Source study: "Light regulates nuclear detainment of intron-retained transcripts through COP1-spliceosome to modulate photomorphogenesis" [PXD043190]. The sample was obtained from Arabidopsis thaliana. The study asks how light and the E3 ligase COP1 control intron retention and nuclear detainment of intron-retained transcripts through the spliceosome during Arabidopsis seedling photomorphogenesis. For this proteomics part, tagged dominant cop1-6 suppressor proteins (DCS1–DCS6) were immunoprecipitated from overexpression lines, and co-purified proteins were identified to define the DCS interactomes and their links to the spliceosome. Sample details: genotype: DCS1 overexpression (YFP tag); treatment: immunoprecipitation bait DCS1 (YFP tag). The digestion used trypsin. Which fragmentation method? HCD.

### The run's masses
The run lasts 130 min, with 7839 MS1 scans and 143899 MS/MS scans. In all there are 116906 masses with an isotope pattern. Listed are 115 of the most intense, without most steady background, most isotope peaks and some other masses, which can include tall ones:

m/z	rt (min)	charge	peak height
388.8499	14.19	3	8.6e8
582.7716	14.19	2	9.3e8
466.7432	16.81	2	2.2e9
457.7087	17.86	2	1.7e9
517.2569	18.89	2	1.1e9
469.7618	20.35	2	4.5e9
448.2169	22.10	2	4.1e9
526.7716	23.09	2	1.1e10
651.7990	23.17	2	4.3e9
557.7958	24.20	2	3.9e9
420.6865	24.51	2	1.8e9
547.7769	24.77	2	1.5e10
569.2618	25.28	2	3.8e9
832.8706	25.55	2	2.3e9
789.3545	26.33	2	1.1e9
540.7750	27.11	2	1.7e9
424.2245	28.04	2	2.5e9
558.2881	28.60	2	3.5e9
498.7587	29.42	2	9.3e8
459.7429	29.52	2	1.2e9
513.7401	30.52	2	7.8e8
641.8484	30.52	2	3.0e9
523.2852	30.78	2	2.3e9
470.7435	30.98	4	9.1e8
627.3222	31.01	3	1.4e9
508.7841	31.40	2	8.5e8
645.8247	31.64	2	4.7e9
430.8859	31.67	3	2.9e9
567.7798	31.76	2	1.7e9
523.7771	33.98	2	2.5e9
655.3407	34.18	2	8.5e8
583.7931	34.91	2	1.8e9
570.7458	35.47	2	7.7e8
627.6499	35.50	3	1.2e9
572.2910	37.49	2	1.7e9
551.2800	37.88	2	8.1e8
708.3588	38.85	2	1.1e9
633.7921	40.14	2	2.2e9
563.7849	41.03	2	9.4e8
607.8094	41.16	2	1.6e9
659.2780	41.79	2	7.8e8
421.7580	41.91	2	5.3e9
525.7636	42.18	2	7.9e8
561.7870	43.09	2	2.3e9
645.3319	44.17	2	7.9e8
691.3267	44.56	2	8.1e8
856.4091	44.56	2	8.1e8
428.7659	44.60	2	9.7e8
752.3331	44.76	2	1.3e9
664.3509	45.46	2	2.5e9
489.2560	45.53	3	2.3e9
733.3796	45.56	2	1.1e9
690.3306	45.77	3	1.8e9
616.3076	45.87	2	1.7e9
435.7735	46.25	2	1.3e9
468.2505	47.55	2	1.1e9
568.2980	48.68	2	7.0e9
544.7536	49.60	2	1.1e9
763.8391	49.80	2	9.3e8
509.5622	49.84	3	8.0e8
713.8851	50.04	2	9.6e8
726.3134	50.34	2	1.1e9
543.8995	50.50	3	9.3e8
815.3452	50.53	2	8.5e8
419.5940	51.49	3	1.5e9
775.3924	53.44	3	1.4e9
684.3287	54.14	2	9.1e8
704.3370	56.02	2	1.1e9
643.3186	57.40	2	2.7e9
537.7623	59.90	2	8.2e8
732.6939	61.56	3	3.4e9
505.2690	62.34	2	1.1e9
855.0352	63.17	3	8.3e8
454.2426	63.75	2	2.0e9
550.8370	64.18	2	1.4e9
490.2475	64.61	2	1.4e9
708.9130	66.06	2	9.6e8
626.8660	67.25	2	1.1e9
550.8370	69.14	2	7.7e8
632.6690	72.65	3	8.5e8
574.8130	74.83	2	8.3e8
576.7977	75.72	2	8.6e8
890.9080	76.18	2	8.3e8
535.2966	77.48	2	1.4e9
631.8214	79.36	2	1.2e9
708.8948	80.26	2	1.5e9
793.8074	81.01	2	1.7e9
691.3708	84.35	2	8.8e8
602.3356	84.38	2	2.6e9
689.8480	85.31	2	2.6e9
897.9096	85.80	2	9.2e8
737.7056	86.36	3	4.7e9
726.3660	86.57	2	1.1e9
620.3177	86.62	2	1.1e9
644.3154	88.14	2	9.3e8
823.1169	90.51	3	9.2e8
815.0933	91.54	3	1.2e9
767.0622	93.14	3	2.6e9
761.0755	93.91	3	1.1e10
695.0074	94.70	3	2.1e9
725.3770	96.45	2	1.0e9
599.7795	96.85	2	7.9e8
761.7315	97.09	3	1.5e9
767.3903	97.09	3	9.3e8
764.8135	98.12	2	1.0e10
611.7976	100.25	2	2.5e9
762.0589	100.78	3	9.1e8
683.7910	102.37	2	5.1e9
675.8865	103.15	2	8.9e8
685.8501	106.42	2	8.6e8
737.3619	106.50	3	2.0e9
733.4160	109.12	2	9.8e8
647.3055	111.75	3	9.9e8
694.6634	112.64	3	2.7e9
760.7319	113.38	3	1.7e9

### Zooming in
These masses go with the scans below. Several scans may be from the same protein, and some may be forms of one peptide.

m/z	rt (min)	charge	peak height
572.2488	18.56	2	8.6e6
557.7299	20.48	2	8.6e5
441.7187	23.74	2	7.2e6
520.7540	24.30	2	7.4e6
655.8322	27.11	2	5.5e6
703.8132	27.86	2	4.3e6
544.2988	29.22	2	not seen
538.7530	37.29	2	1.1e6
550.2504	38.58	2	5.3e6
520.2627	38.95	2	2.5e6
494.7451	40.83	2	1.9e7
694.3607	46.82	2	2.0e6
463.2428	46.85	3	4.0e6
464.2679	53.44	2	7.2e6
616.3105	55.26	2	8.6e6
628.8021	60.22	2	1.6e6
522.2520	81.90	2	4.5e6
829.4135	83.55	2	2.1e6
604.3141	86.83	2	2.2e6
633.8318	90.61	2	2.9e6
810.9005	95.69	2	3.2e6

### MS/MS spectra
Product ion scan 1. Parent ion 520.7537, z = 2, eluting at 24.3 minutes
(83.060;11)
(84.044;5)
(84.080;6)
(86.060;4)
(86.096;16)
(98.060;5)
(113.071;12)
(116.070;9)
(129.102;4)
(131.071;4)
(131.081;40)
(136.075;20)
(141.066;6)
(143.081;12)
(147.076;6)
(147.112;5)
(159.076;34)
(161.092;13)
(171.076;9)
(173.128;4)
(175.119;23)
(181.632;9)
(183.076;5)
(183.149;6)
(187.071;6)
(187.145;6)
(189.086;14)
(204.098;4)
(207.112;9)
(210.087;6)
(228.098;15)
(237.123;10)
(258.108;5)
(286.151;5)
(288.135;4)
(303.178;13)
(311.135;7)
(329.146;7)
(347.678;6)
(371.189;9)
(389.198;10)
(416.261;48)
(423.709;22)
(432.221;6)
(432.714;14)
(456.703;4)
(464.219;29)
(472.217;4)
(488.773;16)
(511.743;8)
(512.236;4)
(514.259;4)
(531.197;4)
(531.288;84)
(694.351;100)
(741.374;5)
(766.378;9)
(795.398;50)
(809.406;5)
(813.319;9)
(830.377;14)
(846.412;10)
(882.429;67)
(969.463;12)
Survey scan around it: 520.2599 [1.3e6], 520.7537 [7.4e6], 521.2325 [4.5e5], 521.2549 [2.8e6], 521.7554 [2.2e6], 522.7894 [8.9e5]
Call: ASSTYDLQR, probability 0.99
Peak identities: 84.04 is immonium Q-NH3, 86.10 is immonium L/I, 131.08 is a2, 136.08 is immonium Y, 141.07 is b2-H2O, 159.08 is b2, 161.09 is int(ST-CO), 171.08 is int(ST-H2O), 175.12 is y1, 189.09 is int(ST), 228.10 is b3-H2O, 286.15 is y2-NH3, 303.18 is y2, 329.15 is b4-H2O, 347.68 is y5++, 389.20 is y6-H2O++, 416.26 is y3, 432.71 is y7-H2O++, 511.74 is precursor-H2O++, 512.24 is precursor-NH3++, 514.26 is y4-NH3, 531.29 is y4, 694.35 is y5, 795.40 is y6, 882.43 is y7, 969.46 is y8

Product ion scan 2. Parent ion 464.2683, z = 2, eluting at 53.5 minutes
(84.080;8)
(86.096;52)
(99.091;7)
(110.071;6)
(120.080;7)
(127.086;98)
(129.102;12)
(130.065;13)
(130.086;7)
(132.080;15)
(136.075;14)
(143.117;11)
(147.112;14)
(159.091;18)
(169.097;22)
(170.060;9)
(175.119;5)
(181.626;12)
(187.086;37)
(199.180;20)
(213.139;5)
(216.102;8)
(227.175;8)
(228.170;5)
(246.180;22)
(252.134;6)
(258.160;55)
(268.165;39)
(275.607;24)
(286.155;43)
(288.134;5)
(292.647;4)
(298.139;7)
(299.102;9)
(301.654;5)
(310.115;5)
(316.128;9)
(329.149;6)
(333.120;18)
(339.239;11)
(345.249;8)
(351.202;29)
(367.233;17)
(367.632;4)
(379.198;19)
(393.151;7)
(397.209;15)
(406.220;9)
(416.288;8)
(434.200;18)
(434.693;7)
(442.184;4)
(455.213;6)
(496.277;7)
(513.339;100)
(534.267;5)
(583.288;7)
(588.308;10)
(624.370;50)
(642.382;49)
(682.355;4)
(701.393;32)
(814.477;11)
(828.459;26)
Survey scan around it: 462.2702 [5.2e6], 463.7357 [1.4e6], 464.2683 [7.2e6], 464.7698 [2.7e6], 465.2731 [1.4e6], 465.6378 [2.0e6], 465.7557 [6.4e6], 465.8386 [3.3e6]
Call: VWEPAVVK, probability 0.99
Peak identities: 84.08 is immonium K-NH3, 129.10 is y1-H2O, 130.09 is y1-NH3, 147.11 is y1, 159.09 is immonium W, 228.17 is y2-H2O, 246.18 is y2, 258.16 is a2, 268.17 is int(PAV), 286.16 is b2, 298.14 is int(EPA), 345.25 is y3, 367.23 is int(PAVV), 397.21 is int(EPAV), 406.22 is y7-NH3++, 416.29 is y4, 513.34 is y5, 583.29 is b5, 624.37 is y6-H2O, 642.38 is y6, 682.36 is b6, 828.46 is y7

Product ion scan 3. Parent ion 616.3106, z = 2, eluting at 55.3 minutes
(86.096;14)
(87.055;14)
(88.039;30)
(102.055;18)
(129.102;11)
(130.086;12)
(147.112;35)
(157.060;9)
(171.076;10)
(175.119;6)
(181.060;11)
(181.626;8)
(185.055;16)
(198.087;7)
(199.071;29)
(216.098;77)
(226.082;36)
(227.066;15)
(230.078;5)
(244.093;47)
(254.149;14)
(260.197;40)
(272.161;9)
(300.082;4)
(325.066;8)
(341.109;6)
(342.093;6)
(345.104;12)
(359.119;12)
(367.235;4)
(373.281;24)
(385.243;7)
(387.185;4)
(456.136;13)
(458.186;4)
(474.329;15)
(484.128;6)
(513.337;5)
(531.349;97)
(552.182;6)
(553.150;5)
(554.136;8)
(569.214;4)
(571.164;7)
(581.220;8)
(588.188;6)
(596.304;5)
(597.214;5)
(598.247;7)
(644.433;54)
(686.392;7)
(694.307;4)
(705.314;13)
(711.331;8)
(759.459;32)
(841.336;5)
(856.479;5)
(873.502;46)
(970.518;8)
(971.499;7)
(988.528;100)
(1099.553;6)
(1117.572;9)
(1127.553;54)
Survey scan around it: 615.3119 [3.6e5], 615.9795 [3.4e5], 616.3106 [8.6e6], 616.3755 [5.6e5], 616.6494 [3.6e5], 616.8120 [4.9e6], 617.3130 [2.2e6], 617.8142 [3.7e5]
Call: NEDNDIGTIIK, probability 0.99
Peak identities: 86.10 is immonium L/I, 87.06 is a1, 88.04 is immonium D, 102.06 is immonium E, 129.10 is y1-H2O, 130.09 is y1-NH3, 147.11 is y1, 216.10 is a2, 226.08 is b2-H2O, 227.07 is b2-NH3, 230.08 is int(DN), 244.09 is b2, 254.15 is int(IGT-H2O), 260.20 is y2, 272.16 is int(IGT), 341.11 is b3-H2O, 342.09 is b3-NH3, 345.10 is int(DND), 359.12 is b3, 373.28 is y3, 385.24 is int(IGTI), 387.19 is int(DIGT), 456.14 is b4-NH3, 458.19 is int(DNDI), 474.33 is y4, 513.34 is y5-H2O, 531.35 is y5, 571.16 is b5-NH3, 588.19 is b5, 644.43 is y6, 759.46 is y7, 841.34 is b8-H2O, 856.48 is y8-NH3, 873.50 is y8, 970.52 is y9-H2O, 971.50 is y9-NH3, 988.53 is y9, 1099.55 is y10-H2O, 1117.57 is y10

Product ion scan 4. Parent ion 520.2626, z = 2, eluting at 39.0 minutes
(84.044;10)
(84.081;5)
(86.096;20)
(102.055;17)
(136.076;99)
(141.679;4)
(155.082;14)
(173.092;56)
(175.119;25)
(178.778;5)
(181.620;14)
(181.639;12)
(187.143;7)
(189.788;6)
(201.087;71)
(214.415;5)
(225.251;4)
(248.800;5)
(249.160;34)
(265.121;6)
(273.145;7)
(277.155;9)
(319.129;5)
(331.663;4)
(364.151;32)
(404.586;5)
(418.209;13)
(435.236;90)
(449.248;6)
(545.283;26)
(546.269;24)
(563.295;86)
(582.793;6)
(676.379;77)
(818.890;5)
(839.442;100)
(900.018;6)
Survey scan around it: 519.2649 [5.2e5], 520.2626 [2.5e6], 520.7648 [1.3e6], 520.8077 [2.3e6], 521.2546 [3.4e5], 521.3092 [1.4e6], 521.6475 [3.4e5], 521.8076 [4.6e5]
Call: AEYIQPYR, probability 0.99
Peak identities: 84.04 is immonium E-H2O, 86.10 is immonium L/I, 102.06 is immonium E, 136.08 is immonium Y, 173.09 is a2, 175.12 is y1, 201.09 is b2, 249.16 is int(YI-CO), 277.16 is int(YI), 364.15 is b3, 418.21 is y3-NH3, 435.24 is y3, 545.28 is y4-H2O, 546.27 is y4-NH3, 563.30 is y4, 676.38 is y5, 839.44 is y6

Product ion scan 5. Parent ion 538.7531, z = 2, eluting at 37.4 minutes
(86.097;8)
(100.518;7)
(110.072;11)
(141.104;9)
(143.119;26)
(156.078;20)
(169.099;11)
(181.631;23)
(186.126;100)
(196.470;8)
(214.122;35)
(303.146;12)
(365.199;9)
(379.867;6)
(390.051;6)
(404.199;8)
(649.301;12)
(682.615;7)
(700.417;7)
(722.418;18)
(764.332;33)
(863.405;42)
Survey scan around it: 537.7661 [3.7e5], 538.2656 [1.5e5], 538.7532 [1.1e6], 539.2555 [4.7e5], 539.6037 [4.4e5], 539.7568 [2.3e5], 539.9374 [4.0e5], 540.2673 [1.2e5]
Call: NVVDGSTTFH, probability 0.99
Peak identities: 110.07 is immonium H, 156.08 is y1, 186.13 is a2, 214.12 is b2, 303.15 is y2, 404.20 is y3, 649.30 is y6, 764.33 is y7, 863.41 is y8

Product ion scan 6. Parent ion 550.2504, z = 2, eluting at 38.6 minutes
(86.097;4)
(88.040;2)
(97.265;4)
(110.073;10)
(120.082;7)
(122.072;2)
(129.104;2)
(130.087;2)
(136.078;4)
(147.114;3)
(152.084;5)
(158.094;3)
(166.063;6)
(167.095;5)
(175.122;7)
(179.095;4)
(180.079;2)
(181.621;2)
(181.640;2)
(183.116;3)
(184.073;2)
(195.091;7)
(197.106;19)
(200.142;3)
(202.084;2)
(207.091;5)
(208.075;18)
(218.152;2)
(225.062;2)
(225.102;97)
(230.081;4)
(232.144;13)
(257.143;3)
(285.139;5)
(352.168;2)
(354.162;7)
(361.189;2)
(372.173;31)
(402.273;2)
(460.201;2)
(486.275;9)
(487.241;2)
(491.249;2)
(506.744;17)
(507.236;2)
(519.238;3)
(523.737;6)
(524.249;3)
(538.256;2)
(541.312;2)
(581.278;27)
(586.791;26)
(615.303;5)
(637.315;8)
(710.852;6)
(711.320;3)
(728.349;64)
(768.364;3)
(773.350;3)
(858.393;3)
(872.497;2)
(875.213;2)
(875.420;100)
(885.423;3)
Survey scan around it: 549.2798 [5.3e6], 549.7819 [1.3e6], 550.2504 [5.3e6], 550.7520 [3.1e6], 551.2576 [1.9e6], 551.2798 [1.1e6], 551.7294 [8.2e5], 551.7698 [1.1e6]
Call: SHFFGYEGR, probability 0.99
Peak identities: 110.07 is immonium H, 120.08 is immonium F, 136.08 is immonium Y, 158.09 is y1-NH3, 175.12 is y1, 197.11 is a2, 207.09 is b2-H2O, 225.10 is b2, 232.14 is y2, 257.14 is int(HF-CO), 285.14 is int(HF), 354.16 is b3-H2O, 361.19 is y3, 372.17 is b3, 506.74 is y8++, 581.28 is y5, 711.32 is y6-NH3, 728.35 is y6, 858.39 is y7-NH3, 875.42 is y7

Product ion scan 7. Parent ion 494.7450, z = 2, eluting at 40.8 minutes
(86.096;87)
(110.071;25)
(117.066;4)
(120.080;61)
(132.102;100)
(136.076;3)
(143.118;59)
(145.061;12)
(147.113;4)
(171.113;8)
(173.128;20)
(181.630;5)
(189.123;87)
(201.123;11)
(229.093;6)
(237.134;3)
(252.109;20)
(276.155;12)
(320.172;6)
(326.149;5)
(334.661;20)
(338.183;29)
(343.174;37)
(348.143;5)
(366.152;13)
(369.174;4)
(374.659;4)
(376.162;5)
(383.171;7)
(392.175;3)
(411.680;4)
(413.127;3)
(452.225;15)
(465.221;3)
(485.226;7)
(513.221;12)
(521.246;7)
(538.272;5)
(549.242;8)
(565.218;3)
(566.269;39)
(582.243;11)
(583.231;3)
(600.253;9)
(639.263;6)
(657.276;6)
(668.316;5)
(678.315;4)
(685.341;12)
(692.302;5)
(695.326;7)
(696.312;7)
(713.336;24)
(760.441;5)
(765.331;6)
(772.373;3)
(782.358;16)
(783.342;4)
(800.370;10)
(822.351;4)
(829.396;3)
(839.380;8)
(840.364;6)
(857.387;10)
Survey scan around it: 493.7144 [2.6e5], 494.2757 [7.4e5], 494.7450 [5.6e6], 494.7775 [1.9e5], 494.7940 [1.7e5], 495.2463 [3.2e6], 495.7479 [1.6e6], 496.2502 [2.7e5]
Call: TVHNNFSGL, probability 0.99
Peak identities: 86.10 is immonium L/I, 110.07 is immonium H, 117.07 is int(SG-CO), 120.08 is immonium F, 132.10 is y1, 145.06 is int(SG), 171.11 is y2-H2O, 173.13 is a2, 189.12 is y2, 201.12 is b2, 229.09 is int(NN), 237.13 is int(VH), 252.11 is int(HN), 276.16 is y3, 320.17 is b3-H2O, 338.18 is b3, 366.15 is int(HNN), 376.16 is int(NNF), 392.18 is b7-NH3++, 452.23 is b4, 465.22 is int(VHNN), 513.22 is int(HNNF), 538.27 is a5, 549.24 is b5-NH3, 566.27 is b5, 685.34 is a6, 695.33 is b6-H2O, 696.31 is b6-NH3, 713.34 is b6, 772.37 is a7, 782.36 is b7-H2O, 783.34 is b7-NH3, 800.37 is b7, 829.40 is a8, 839.38 is b8-H2O, 840.36 is b8-NH3, 857.39 is b8

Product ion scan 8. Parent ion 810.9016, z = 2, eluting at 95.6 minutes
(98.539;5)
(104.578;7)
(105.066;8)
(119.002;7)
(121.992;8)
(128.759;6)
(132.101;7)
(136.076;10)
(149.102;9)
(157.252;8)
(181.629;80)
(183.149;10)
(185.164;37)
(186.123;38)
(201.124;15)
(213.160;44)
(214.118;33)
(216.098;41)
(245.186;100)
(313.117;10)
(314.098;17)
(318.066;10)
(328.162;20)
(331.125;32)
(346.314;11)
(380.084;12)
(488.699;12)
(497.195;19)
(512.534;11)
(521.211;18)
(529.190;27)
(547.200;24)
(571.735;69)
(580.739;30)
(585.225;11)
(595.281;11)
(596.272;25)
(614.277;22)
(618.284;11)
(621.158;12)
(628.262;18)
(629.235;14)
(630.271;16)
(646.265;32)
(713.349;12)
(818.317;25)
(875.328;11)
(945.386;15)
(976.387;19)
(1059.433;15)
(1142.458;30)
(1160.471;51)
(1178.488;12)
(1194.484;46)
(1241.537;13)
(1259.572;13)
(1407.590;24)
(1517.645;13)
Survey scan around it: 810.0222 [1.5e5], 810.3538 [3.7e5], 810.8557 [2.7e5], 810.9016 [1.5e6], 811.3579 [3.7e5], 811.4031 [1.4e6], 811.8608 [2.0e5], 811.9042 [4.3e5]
Call: SQDSEVGDGTTTVVLL, probability 0.99
Peak identities: 132.10 is y1, 216.10 is b2, 245.19 is y2, 313.12 is b3-H2O, 314.10 is b3-NH3, 331.13 is b3, 529.19 is b5-H2O, 547.20 is b5, 628.26 is b6-H2O, 629.24 is b6-NH3, 646.27 is b6, 818.32 is b8, 976.39 is b10, 1059.43 is b11-H2O, 1160.47 is b12-H2O, 1178.49 is b12

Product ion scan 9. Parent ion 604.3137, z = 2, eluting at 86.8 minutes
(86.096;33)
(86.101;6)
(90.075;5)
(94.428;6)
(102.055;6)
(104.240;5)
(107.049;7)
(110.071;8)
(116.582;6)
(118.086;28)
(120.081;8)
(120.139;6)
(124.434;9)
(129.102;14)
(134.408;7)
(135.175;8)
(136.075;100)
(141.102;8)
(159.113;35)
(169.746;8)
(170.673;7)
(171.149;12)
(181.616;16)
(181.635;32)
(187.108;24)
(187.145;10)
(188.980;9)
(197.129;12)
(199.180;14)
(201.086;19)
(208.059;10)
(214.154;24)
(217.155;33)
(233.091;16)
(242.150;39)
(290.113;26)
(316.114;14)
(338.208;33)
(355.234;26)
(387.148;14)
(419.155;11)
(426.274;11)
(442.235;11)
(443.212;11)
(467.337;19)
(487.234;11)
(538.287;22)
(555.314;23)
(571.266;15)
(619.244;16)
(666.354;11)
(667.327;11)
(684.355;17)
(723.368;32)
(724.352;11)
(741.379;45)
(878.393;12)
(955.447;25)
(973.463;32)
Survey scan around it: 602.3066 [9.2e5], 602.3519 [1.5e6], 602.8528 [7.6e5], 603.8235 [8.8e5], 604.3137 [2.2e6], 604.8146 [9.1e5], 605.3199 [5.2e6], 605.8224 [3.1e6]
Call: QLIAEEGYSVV, probability 0.99
Peak identities: 86.10 is immonium L/I, 102.06 is immonium E, 118.09 is y1, 136.08 is immonium Y, 159.11 is int(SV-CO), 187.11 is int(SV), 201.09 is int(AE), 214.15 is a2, 217.16 is y2, 242.15 is b2, 316.11 is int(EEG), 338.21 is b3-NH3, 355.23 is b3, 387.15 is int(AEEG), 426.27 is b4, 443.21 is int(IAEE), 538.29 is b5-NH3, 555.31 is b5, 667.33 is b6-NH3, 684.36 is b6, 723.37 is b7-H2O, 724.35 is b7-NH3, 741.38 is b7, 973.46 is b9-H2O

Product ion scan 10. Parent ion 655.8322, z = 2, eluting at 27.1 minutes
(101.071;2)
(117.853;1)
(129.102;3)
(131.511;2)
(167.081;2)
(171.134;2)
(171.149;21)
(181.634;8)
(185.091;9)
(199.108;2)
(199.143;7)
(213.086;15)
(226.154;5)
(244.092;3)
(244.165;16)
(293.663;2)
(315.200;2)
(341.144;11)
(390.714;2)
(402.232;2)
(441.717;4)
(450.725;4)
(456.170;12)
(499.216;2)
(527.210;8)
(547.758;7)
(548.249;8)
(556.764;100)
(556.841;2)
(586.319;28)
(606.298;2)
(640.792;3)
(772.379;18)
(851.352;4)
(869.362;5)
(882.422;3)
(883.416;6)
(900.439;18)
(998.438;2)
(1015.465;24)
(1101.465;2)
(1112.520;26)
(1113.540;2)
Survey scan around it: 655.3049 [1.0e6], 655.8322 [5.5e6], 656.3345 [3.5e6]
Call: VVPDQDAPSSAPK, probability 0.99
Peak identities: 101.07 is immonium Q, 129.10 is y1-H2O, 167.08 is int(PS-H2O), 171.15 is a2, 185.09 is int(PS), 199.14 is b2, 213.09 is int(PD), 226.15 is y2-H2O, 244.09 is int(DQ), 244.17 is y2, 293.66 is y6++, 315.20 is y3, 341.14 is int(PDQ), 402.23 is y4, 441.72 is y9-H2O++, 450.73 is y9++, 456.17 is int(PDQD), 527.21 is int(PDQDA), 547.76 is y11-H2O++, 548.25 is y11-NH3++, 556.76 is y11++, 586.32 is y6, 606.30 is y12++, 772.38 is y8, 882.42 is y9-H2O, 883.42 is y9-NH3, 900.44 is y9, 998.44 is y10-NH3, 1015.47 is y10, 1112.52 is y11

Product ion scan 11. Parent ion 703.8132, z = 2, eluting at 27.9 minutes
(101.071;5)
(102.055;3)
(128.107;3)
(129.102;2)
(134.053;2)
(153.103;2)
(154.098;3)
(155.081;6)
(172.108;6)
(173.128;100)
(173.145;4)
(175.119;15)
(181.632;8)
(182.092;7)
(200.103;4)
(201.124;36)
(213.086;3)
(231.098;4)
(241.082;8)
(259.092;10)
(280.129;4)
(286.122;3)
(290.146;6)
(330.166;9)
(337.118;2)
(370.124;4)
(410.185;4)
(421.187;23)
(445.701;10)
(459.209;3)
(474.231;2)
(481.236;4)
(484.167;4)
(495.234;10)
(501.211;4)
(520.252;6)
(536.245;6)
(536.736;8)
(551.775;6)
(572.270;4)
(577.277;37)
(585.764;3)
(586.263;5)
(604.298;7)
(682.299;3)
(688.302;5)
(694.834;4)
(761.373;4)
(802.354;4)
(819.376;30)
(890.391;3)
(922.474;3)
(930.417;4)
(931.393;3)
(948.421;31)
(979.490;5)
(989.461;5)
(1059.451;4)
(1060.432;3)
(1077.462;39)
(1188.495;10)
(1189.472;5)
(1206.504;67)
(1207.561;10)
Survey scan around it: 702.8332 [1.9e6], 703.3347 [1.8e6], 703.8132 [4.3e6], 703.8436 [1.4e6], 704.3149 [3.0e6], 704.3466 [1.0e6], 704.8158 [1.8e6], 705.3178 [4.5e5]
Call: TVEEENQGVMDR, probability 0.99
Peak identities: 101.07 is immonium Q, 102.06 is immonium E, 173.13 is a2, 175.12 is y1, 201.12 is b2, 231.10 is int(EE-CO), 241.08 is int(EE-H2O), 259.09 is int(EE), 290.15 is y2, 330.17 is b3, 421.19 is y3, 459.21 is b4, 520.25 is y4, 577.28 is y5, 688.30 is y6-NH3, 802.35 is y7-NH3, 819.38 is y7, 930.42 is y8-H2O, 931.39 is y8-NH3, 948.42 is y8, 1059.45 is y9-H2O, 1060.43 is y9-NH3, 1077.46 is y9, 1188.50 is y10-H2O, 1189.47 is y10-NH3, 1206.50 is y10

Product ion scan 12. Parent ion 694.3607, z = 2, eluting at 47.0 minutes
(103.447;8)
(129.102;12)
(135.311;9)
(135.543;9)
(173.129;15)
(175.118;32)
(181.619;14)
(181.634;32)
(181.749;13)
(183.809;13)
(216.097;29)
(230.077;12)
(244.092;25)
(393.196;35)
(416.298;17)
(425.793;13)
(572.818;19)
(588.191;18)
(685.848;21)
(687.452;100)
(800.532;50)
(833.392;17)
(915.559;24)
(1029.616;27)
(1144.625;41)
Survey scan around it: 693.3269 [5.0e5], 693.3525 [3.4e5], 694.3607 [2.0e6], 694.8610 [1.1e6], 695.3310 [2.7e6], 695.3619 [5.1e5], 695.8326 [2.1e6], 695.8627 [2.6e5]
Relative to scan 3, this peptide measures about 156.10 Da heavier. The peaks in common include scan 3's b2 and b5. Shifted by that mass: that scan's y2 to 416.30 (y3 here), y5 to 687.45 (y6 here), y6 to 800.53 (y7 here), y7 to 915.56 (y8 here), y8 to 1029.62 (y9 here).
Call: NEDNDIGTIIKR, probability 0.99
Peak identities: 175.12 is y1, 216.10 is a2, 230.08 is int(DN), 244.09 is b2, 416.30 is y3, 572.82 is y10++, 588.19 is b5, 685.85 is precursor-NH3++, 687.45 is y6, 800.53 is y7, 915.56 is y8, 1029.62 is y9, 1144.63 is y10

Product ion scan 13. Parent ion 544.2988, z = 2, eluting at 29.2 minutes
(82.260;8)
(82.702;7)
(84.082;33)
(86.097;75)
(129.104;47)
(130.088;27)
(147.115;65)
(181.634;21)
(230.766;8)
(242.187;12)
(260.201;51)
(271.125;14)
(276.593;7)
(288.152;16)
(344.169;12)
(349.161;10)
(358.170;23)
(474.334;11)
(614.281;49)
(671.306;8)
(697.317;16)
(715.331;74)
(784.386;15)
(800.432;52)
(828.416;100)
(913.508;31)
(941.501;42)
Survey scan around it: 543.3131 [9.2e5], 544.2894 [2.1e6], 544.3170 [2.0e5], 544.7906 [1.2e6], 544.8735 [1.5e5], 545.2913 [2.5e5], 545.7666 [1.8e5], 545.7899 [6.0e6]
Call: MRPNDTILK, probability 0.99
Peak identities: 84.08 is immonium K-NH3, 86.10 is immonium L/I, 129.10 is y1-H2O, 130.09 is y1-NH3, 147.12 is y1, 260.20 is y2, 271.13 is b2-NH3, 288.15 is b2, 349.16 is b6-H2O++, 358.17 is b6++, 474.33 is y4, 614.28 is b5, 697.32 is b6-H2O, 715.33 is b6, 828.42 is b7, 913.51 is a8, 941.50 is b8

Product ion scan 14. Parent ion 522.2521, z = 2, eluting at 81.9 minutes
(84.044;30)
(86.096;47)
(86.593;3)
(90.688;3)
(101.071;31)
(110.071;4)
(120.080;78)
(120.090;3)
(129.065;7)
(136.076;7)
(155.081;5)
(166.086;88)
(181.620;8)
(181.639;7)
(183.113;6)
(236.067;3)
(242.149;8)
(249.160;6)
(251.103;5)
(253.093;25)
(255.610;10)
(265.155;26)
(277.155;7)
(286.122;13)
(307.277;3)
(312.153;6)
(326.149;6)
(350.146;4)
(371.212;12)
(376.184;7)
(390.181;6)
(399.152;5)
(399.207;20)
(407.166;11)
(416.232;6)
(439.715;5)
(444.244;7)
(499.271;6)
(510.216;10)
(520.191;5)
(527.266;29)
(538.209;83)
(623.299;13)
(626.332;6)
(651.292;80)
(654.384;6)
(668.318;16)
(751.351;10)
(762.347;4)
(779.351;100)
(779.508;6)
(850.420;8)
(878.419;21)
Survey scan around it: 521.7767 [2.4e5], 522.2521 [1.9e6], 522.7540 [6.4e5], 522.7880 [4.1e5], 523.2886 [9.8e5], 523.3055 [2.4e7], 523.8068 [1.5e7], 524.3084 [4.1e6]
Call: DHPGMIQVF, probability 0.99
Peak identities: 84.04 is immonium Q-NH3, 86.10 is immonium L/I, 101.07 is immonium Q, 110.07 is immonium H, 120.08 is immonium F, 155.08 is int(PG), 166.09 is y1, 242.15 is int(IQ), 253.09 is b2, 265.16 is y2, 286.12 is int(PGM), 326.15 is b6++, 350.15 is b3, 376.18 is y3-NH3, 390.18 is b7++, 399.21 is int(PGMI), 407.17 is b4, 439.72 is b8++, 510.22 is a5, 527.27 is int(PGMIQ), 538.21 is b5, 623.30 is a6, 626.33 is int(PGMIQV), 651.29 is b6, 751.35 is a7, 779.35 is b7, 850.42 is a8, 878.42 is b8

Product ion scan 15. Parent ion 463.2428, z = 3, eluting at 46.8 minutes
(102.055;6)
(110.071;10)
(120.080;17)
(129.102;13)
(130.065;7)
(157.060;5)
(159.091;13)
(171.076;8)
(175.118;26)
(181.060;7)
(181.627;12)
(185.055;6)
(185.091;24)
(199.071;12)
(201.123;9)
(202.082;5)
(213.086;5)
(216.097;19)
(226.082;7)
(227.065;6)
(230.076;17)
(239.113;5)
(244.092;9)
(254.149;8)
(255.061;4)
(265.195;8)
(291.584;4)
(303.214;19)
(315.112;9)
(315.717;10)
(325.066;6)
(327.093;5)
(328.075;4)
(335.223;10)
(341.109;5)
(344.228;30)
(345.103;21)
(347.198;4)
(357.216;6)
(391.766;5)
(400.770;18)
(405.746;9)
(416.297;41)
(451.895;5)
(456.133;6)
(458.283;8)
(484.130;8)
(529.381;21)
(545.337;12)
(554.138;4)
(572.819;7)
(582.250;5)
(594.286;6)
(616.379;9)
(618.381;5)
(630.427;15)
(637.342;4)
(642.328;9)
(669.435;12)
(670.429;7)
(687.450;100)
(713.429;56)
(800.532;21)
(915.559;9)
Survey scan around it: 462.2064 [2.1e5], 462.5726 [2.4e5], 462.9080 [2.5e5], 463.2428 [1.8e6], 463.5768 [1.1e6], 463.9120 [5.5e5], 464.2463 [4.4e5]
Same neutral mass as scan 12, at another charge and at about the same time. Recurring here: scan 12's b2, y1, y3, y6, y7, y8 and y10++.
Call: NEDNDIGTIIKR, probability 0.99
Peak identities: 102.06 is immonium E, 175.12 is y1, 202.08 is int(DN-CO), 216.10 is a2, 226.08 is b2-H2O, 227.07 is b2-NH3, 230.08 is int(DN), 244.09 is b2, 265.20 is y4++, 303.21 is y2, 315.72 is y5++, 335.22 is y6-H2O++, 341.11 is b3-H2O, 344.23 is y6++, 345.10 is int(DND), 391.77 is y7-H2O++, 400.77 is y7++, 416.30 is y3, 456.13 is b4-NH3, 458.28 is y8++, 529.38 is y4, 572.82 is y10++, 630.43 is y5, 637.34 is y11++, 669.44 is y6-H2O, 670.43 is y6-NH3, 687.45 is y6, 800.53 is y7, 915.56 is y8

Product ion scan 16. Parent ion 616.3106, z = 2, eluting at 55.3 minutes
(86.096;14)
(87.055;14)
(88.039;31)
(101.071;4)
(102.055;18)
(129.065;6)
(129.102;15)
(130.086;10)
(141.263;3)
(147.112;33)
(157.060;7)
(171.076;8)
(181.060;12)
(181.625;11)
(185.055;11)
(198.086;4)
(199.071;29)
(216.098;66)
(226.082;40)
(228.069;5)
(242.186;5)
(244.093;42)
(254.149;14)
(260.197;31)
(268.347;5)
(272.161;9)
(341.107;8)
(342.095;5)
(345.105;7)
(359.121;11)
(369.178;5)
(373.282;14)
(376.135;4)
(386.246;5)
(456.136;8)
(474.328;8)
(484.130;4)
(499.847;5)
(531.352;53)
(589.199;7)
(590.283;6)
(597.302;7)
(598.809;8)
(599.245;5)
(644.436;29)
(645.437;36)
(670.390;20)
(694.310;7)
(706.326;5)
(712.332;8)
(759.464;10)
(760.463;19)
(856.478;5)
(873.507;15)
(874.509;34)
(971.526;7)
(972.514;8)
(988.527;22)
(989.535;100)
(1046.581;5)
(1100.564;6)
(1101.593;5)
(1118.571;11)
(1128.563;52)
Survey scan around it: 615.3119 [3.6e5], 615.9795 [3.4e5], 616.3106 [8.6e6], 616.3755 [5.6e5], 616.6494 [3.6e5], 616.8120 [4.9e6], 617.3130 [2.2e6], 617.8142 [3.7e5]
Same precursor as scan 3 and at about the same time. Recurring here: scan 3's y2, y3, y4, y5, y6, y7, y8 and y9.
Call: NEDNDIGTIIK, probability 0.99
Peak identities: 86.10 is immonium L/I, 87.06 is a1, 88.04 is immonium D, 102.06 is immonium E, 129.10 is y1-H2O, 130.09 is y1-NH3, 147.11 is y1, 216.10 is a2, 226.08 is b2-H2O, 242.19 is y2-H2O, 244.09 is b2, 254.15 is int(IGT-H2O), 260.20 is y2, 272.16 is int(IGT), 341.11 is b3-H2O, 342.10 is b3-NH3, 345.11 is int(DND), 359.12 is b3, 373.28 is y3, 456.14 is b4-NH3, 474.33 is y4, 531.35 is y5, 644.44 is y6, 759.46 is y7, 856.48 is y8-NH3, 873.51 is y8, 988.53 is y9

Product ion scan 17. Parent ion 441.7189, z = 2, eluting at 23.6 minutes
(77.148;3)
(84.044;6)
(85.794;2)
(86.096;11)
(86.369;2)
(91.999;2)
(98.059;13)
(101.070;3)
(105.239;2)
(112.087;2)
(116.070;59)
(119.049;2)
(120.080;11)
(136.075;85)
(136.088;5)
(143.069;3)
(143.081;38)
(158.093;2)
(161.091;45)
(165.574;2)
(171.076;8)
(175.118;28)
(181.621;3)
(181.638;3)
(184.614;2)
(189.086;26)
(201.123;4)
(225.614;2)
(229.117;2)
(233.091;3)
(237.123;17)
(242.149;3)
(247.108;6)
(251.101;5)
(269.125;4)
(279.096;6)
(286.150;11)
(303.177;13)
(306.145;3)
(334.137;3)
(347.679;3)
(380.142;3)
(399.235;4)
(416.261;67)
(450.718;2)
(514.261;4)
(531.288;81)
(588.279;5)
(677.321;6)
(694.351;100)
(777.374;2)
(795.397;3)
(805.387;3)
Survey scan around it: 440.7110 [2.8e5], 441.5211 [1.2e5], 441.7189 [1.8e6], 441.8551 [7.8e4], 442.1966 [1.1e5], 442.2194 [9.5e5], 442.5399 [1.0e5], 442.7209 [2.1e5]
Relative to scan 1, this peptide measures about 158.07 Da lighter. The peaks in common include scan 1's y1, y2, y3, y4, y5, y5++ and y6.
Call: STYDLQR, probability 0.99
Peak identities: 84.04 is immonium Q-NH3, 86.10 is immonium L/I, 101.07 is immonium Q, 112.09 is immonium R-NH3, 136.08 is immonium Y, 158.09 is y1-NH3, 161.09 is a2, 171.08 is b2-H2O, 175.12 is y1, 189.09 is b2, 201.12 is int(DL-CO), 229.12 is int(DL), 242.15 is int(LQ), 251.10 is int(YD-CO), 279.10 is int(YD), 286.15 is y2-NH3, 303.18 is y2, 334.14 is b3-H2O, 347.68 is y5++, 380.14 is int(TYD), 399.24 is y3-NH3, 416.26 is y3, 514.26 is y4-NH3, 531.29 is y4, 677.32 is y5-NH3, 694.35 is y5, 795.40 is y6

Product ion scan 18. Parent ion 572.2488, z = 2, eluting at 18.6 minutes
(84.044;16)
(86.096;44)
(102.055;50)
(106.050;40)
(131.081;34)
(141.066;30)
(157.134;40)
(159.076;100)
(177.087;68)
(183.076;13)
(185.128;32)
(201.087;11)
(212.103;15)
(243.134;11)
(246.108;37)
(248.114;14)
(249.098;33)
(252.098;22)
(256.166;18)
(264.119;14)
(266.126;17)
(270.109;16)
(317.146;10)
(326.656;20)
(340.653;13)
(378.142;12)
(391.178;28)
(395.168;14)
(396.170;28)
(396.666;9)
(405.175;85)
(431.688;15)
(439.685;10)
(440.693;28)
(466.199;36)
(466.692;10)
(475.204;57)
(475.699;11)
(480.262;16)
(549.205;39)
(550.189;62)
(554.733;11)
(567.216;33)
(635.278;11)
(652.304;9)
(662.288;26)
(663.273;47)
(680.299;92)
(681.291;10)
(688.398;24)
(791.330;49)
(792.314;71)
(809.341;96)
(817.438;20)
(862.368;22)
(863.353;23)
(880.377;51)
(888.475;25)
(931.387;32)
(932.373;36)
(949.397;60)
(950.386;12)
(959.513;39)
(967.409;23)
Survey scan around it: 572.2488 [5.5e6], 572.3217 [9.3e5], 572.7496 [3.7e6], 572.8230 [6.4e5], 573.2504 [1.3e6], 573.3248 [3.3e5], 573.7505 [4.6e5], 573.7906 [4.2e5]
Call: QHEGDLEASAS, probability 0.99
Peak identities: 84.04 is immonium E-H2O, 86.10 is immonium L/I, 102.06 is immonium E, 106.05 is y1, 159.08 is y2-H2O, 177.09 is y2, 183.08 is int(EA-H2O), 201.09 is int(EA), 243.13 is int(LE), 246.11 is y3-H2O, 248.11 is b2-H2O, 249.10 is b2-NH3, 264.12 is y3, 266.13 is b2, 317.15 is y4-H2O, 340.65 is b6++, 378.14 is b3-NH3, 395.17 is b3, 396.17 is b7-H2O++, 405.18 is b7++, 431.69 is b8-H2O++, 440.69 is b8++, 475.20 is b9-H2O++, 475.70 is b9-NH3++, 549.21 is b5-H2O, 550.19 is b5-NH3, 567.22 is b5, 652.30 is a6, 662.29 is b6-H2O, 663.27 is b6-NH3, 680.30 is b6, 791.33 is b7-H2O, 792.31 is b7-NH3, 809.34 is b7, 862.37 is b8-H2O, 863.35 is b8-NH3, 880.38 is b8, 949.40 is b9-H2O, 950.39 is b9-NH3, 967.41 is b9

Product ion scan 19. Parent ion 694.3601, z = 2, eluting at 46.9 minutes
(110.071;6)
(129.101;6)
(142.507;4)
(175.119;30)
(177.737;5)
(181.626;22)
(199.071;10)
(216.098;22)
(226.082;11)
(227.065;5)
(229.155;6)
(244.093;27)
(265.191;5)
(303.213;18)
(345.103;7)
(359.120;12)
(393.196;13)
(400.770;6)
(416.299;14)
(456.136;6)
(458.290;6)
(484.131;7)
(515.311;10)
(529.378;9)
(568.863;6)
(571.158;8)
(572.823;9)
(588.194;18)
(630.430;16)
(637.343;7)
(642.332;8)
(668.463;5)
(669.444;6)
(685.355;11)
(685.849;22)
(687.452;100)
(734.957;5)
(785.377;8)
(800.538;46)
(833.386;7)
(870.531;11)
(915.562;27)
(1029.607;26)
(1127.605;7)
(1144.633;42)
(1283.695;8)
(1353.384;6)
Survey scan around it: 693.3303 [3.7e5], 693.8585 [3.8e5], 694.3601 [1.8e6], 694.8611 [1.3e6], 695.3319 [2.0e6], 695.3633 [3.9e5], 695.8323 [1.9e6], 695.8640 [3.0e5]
The same neutral mass as scan 15, at another charge and at about the same time. Recurring here: that scan's y5, y6, y7, y7++, y8, y8++, y10++ and y11++.
Call: NEDNDIGTIIKR, probability 0.99
Peak identities: 175.12 is y1, 216.10 is a2, 226.08 is b2-H2O, 227.07 is b2-NH3, 244.09 is b2, 303.21 is y2, 345.10 is int(DND), 359.12 is b3, 400.77 is y7++, 416.30 is y3, 456.14 is b4-NH3, 458.29 is y8++, 515.31 is y9++, 529.38 is y4, 571.16 is b5-NH3, 572.82 is y10++, 588.19 is b5, 630.43 is y5, 637.34 is y11++, 669.44 is y6-H2O, 685.36 is precursor-H2O++, 685.85 is precursor-NH3++, 687.45 is y6, 800.54 is y7, 915.56 is y8, 1029.61 is y9, 1127.61 is y10-NH3, 1144.63 is y10

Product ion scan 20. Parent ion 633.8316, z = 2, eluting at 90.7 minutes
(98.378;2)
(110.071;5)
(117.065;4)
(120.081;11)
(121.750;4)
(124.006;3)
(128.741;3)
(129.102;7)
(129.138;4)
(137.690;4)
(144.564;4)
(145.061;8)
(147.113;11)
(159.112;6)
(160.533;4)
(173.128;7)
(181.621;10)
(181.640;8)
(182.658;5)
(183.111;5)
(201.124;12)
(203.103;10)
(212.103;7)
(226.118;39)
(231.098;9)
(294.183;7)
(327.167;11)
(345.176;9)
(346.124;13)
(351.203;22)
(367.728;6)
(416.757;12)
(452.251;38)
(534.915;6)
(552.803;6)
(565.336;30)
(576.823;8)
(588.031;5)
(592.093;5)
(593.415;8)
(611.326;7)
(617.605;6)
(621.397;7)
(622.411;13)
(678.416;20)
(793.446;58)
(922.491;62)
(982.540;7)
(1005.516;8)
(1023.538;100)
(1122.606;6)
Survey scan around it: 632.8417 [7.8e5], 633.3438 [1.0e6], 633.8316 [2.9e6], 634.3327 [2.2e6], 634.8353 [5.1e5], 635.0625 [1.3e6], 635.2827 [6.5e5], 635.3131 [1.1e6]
Call: GSVTEDILTGFK, probability 0.99
Peak identities: 117.07 is a2, 120.08 is immonium F, 129.10 is y1-H2O, 145.06 is b2, 147.11 is y1, 173.13 is int(VT-CO), 183.11 is int(VT-H2O), 201.12 is int(VT), 203.10 is int(TE-CO), 226.12 is b3-H2O, 231.10 is int(TE), 294.18 is y2, 327.17 is b4-H2O, 345.18 is b4, 346.12 is int(TED), 351.20 is y3, 452.25 is y4, 552.80 is y10-H2O++, 565.34 is y5, 678.42 is y6, 793.45 is y7, 922.49 is y8, 1005.52 is y9-H2O, 1023.54 is y9, 1122.61 is y10

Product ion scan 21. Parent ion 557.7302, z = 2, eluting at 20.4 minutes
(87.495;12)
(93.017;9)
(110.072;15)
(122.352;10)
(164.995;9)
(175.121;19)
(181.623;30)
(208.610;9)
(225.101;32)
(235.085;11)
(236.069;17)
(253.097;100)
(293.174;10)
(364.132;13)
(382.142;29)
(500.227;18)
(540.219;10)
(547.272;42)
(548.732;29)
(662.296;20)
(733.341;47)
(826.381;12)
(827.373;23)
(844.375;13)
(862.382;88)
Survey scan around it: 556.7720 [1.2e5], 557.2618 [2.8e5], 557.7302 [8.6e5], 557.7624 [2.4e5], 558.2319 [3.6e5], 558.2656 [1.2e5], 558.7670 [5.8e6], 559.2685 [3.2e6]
Call: DHEADGWER, probability 0.99
Peak identities: 110.07 is immonium H, 175.12 is y1, 225.10 is a2, 235.09 is b2-H2O, 253.10 is b2, 364.13 is b3-H2O, 382.14 is b3, 500.23 is y8++, 547.27 is y4, 548.73 is precursor-H2O++, 662.30 is y5, 733.34 is y6, 844.38 is y7-H2O, 862.38 is y7

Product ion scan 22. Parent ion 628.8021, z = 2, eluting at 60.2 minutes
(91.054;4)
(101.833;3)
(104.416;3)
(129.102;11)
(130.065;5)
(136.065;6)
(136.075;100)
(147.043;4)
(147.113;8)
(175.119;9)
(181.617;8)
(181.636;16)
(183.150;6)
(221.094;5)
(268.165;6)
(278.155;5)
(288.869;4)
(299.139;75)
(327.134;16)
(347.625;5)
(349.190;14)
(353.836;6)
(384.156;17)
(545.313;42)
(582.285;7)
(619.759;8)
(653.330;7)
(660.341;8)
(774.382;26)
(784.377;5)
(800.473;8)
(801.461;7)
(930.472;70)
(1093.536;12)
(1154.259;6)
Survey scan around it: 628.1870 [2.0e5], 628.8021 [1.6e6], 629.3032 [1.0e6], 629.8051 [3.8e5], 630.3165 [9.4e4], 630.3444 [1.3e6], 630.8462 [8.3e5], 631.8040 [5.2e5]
Call: YYGVNDPVAMK, probability 0.99
Peak identities: 129.10 is y1-H2O, 136.08 is immonium Y, 147.11 is y1, 221.09 is int(YG), 268.17 is int(PVA), 278.16 is y2, 299.14 is a2, 327.13 is b2, 349.19 is y3, 384.16 is b3, 545.31 is y5, 660.34 is y6, 774.38 is y7, 930.47 is y9, 1093.54 is y10

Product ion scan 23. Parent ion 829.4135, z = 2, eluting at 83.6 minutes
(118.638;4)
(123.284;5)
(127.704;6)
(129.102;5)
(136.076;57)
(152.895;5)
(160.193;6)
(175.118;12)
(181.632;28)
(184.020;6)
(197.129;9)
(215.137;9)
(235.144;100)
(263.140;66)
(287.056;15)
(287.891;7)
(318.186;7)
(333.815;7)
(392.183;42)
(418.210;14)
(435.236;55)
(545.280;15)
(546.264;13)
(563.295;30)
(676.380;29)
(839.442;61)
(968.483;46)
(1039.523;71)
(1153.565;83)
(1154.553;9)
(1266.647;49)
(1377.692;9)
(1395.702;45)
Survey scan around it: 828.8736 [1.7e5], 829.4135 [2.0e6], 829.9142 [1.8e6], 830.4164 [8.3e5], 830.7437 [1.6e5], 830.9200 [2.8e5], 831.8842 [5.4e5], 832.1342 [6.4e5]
Against scan 4, the neutral mass is about 618.30 Da heavier. Recurring here: scan 4's y1, y3, y4, y5 and y6.
Call: YVELNAEYIQPYR, probability 0.99
Peak identities: 136.08 is immonium Y, 175.12 is y1, 235.14 is a2, 263.14 is b2, 392.18 is b3, 418.21 is y3-NH3, 435.24 is y3, 545.28 is y4-H2O, 546.26 is y4-NH3, 563.30 is y4, 676.38 is y5, 839.44 is y6, 968.48 is y7, 1039.52 is y8, 1153.57 is y9, 1266.65 is y10, 1377.69 is y11-H2O, 1395.70 is y11

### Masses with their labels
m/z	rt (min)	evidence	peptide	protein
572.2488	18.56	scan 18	QHEGDLEASAS	RPP3B
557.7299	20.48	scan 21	DHEADGWER	At1g07360 (or a close relative)
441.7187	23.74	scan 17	STYDLQR	RPP3B
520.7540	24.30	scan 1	ASSTYDLQR	RPP3B
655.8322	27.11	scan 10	VVPDQDAPSSAPK	PFP-BETA1
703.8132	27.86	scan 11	TVEEENQGVMDR	ERD10
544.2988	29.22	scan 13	MRPNDTILK	At1g07360
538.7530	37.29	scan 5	NVVDGSTTFH	PME3 (or a close relative)
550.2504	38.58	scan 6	SHFFGYEGR	PFP-BETA1 (or a close relative)
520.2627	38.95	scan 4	AEYIQPYR	PFP-BETA1
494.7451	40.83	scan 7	TVHNNFSGL	STR9
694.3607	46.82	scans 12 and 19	NEDNDIGTIIKR	STR9
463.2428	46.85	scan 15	NEDNDIGTIIKR	STR9
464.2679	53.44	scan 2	VWEPAVVK	CCT7
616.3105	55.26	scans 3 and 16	NEDNDIGTIIK	STR9
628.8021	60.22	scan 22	YYGVNDPVAMK	At1g07360
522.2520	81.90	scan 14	DHPGMIQVF	CESA3 (or a close relative)
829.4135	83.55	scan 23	YVELNAEYIQPYR	PFP-BETA1
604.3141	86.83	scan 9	QLIAEEGYSVV	STR9
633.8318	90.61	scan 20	GSVTEDILTGFK	CESA3 (or a close relative)
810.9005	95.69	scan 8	SQDSEVGDGTTTVVLL	CCT7

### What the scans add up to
- Scans 1, 17 and 18: 3 peptides of Large ribosomal subunit protein P3y (RPP3B, Q9LVC9). These scans cover residues 19-36 of its 120 residues.
- Scans 2 and 8: 2 peptides of T-complex protein 1 subunit eta (CCT7, Q9SF16). These scans cover residues 88-103 and 498-505 of its 557 residues.
- Scans 3, 7, 9, 12, 15, 16 and 19: 4 peptides of Rhodanese-like domain-containing protein 9, chloroplastic (STR9, O48529). These scans cover residues 59-69 and 94-114 of its 234 residues.
- Scans 4, 6, 10 and 23: 4 peptides of Pyrophosphate--fructose 6-phosphate 1-phosphotransferase subunit beta 1 (PFP-BETA1, Q8W4M5). These scans cover residues 83-95, 145-157 and 435-443 of its 566 residues. 1 of the peptides could also come from a close relative.
- Scans 13, 21 and 22: 3 peptides of Zinc finger CCCH domain-containing protein 4 (At1g07360, Q9LNV5). These scans cover residues 8-16, 139-147 and 198-208 of its 481 residues. 1 of the peptides could also come from a close relative.
- Scans 14 and 20: 2 peptides of Cellulose synthase A catalytic subunit 3 [UDP-forming] (CESA3, Q941L0). These scans cover residues 480-488 and 760-771 of its 1065 residues. Each could also come from a close relative.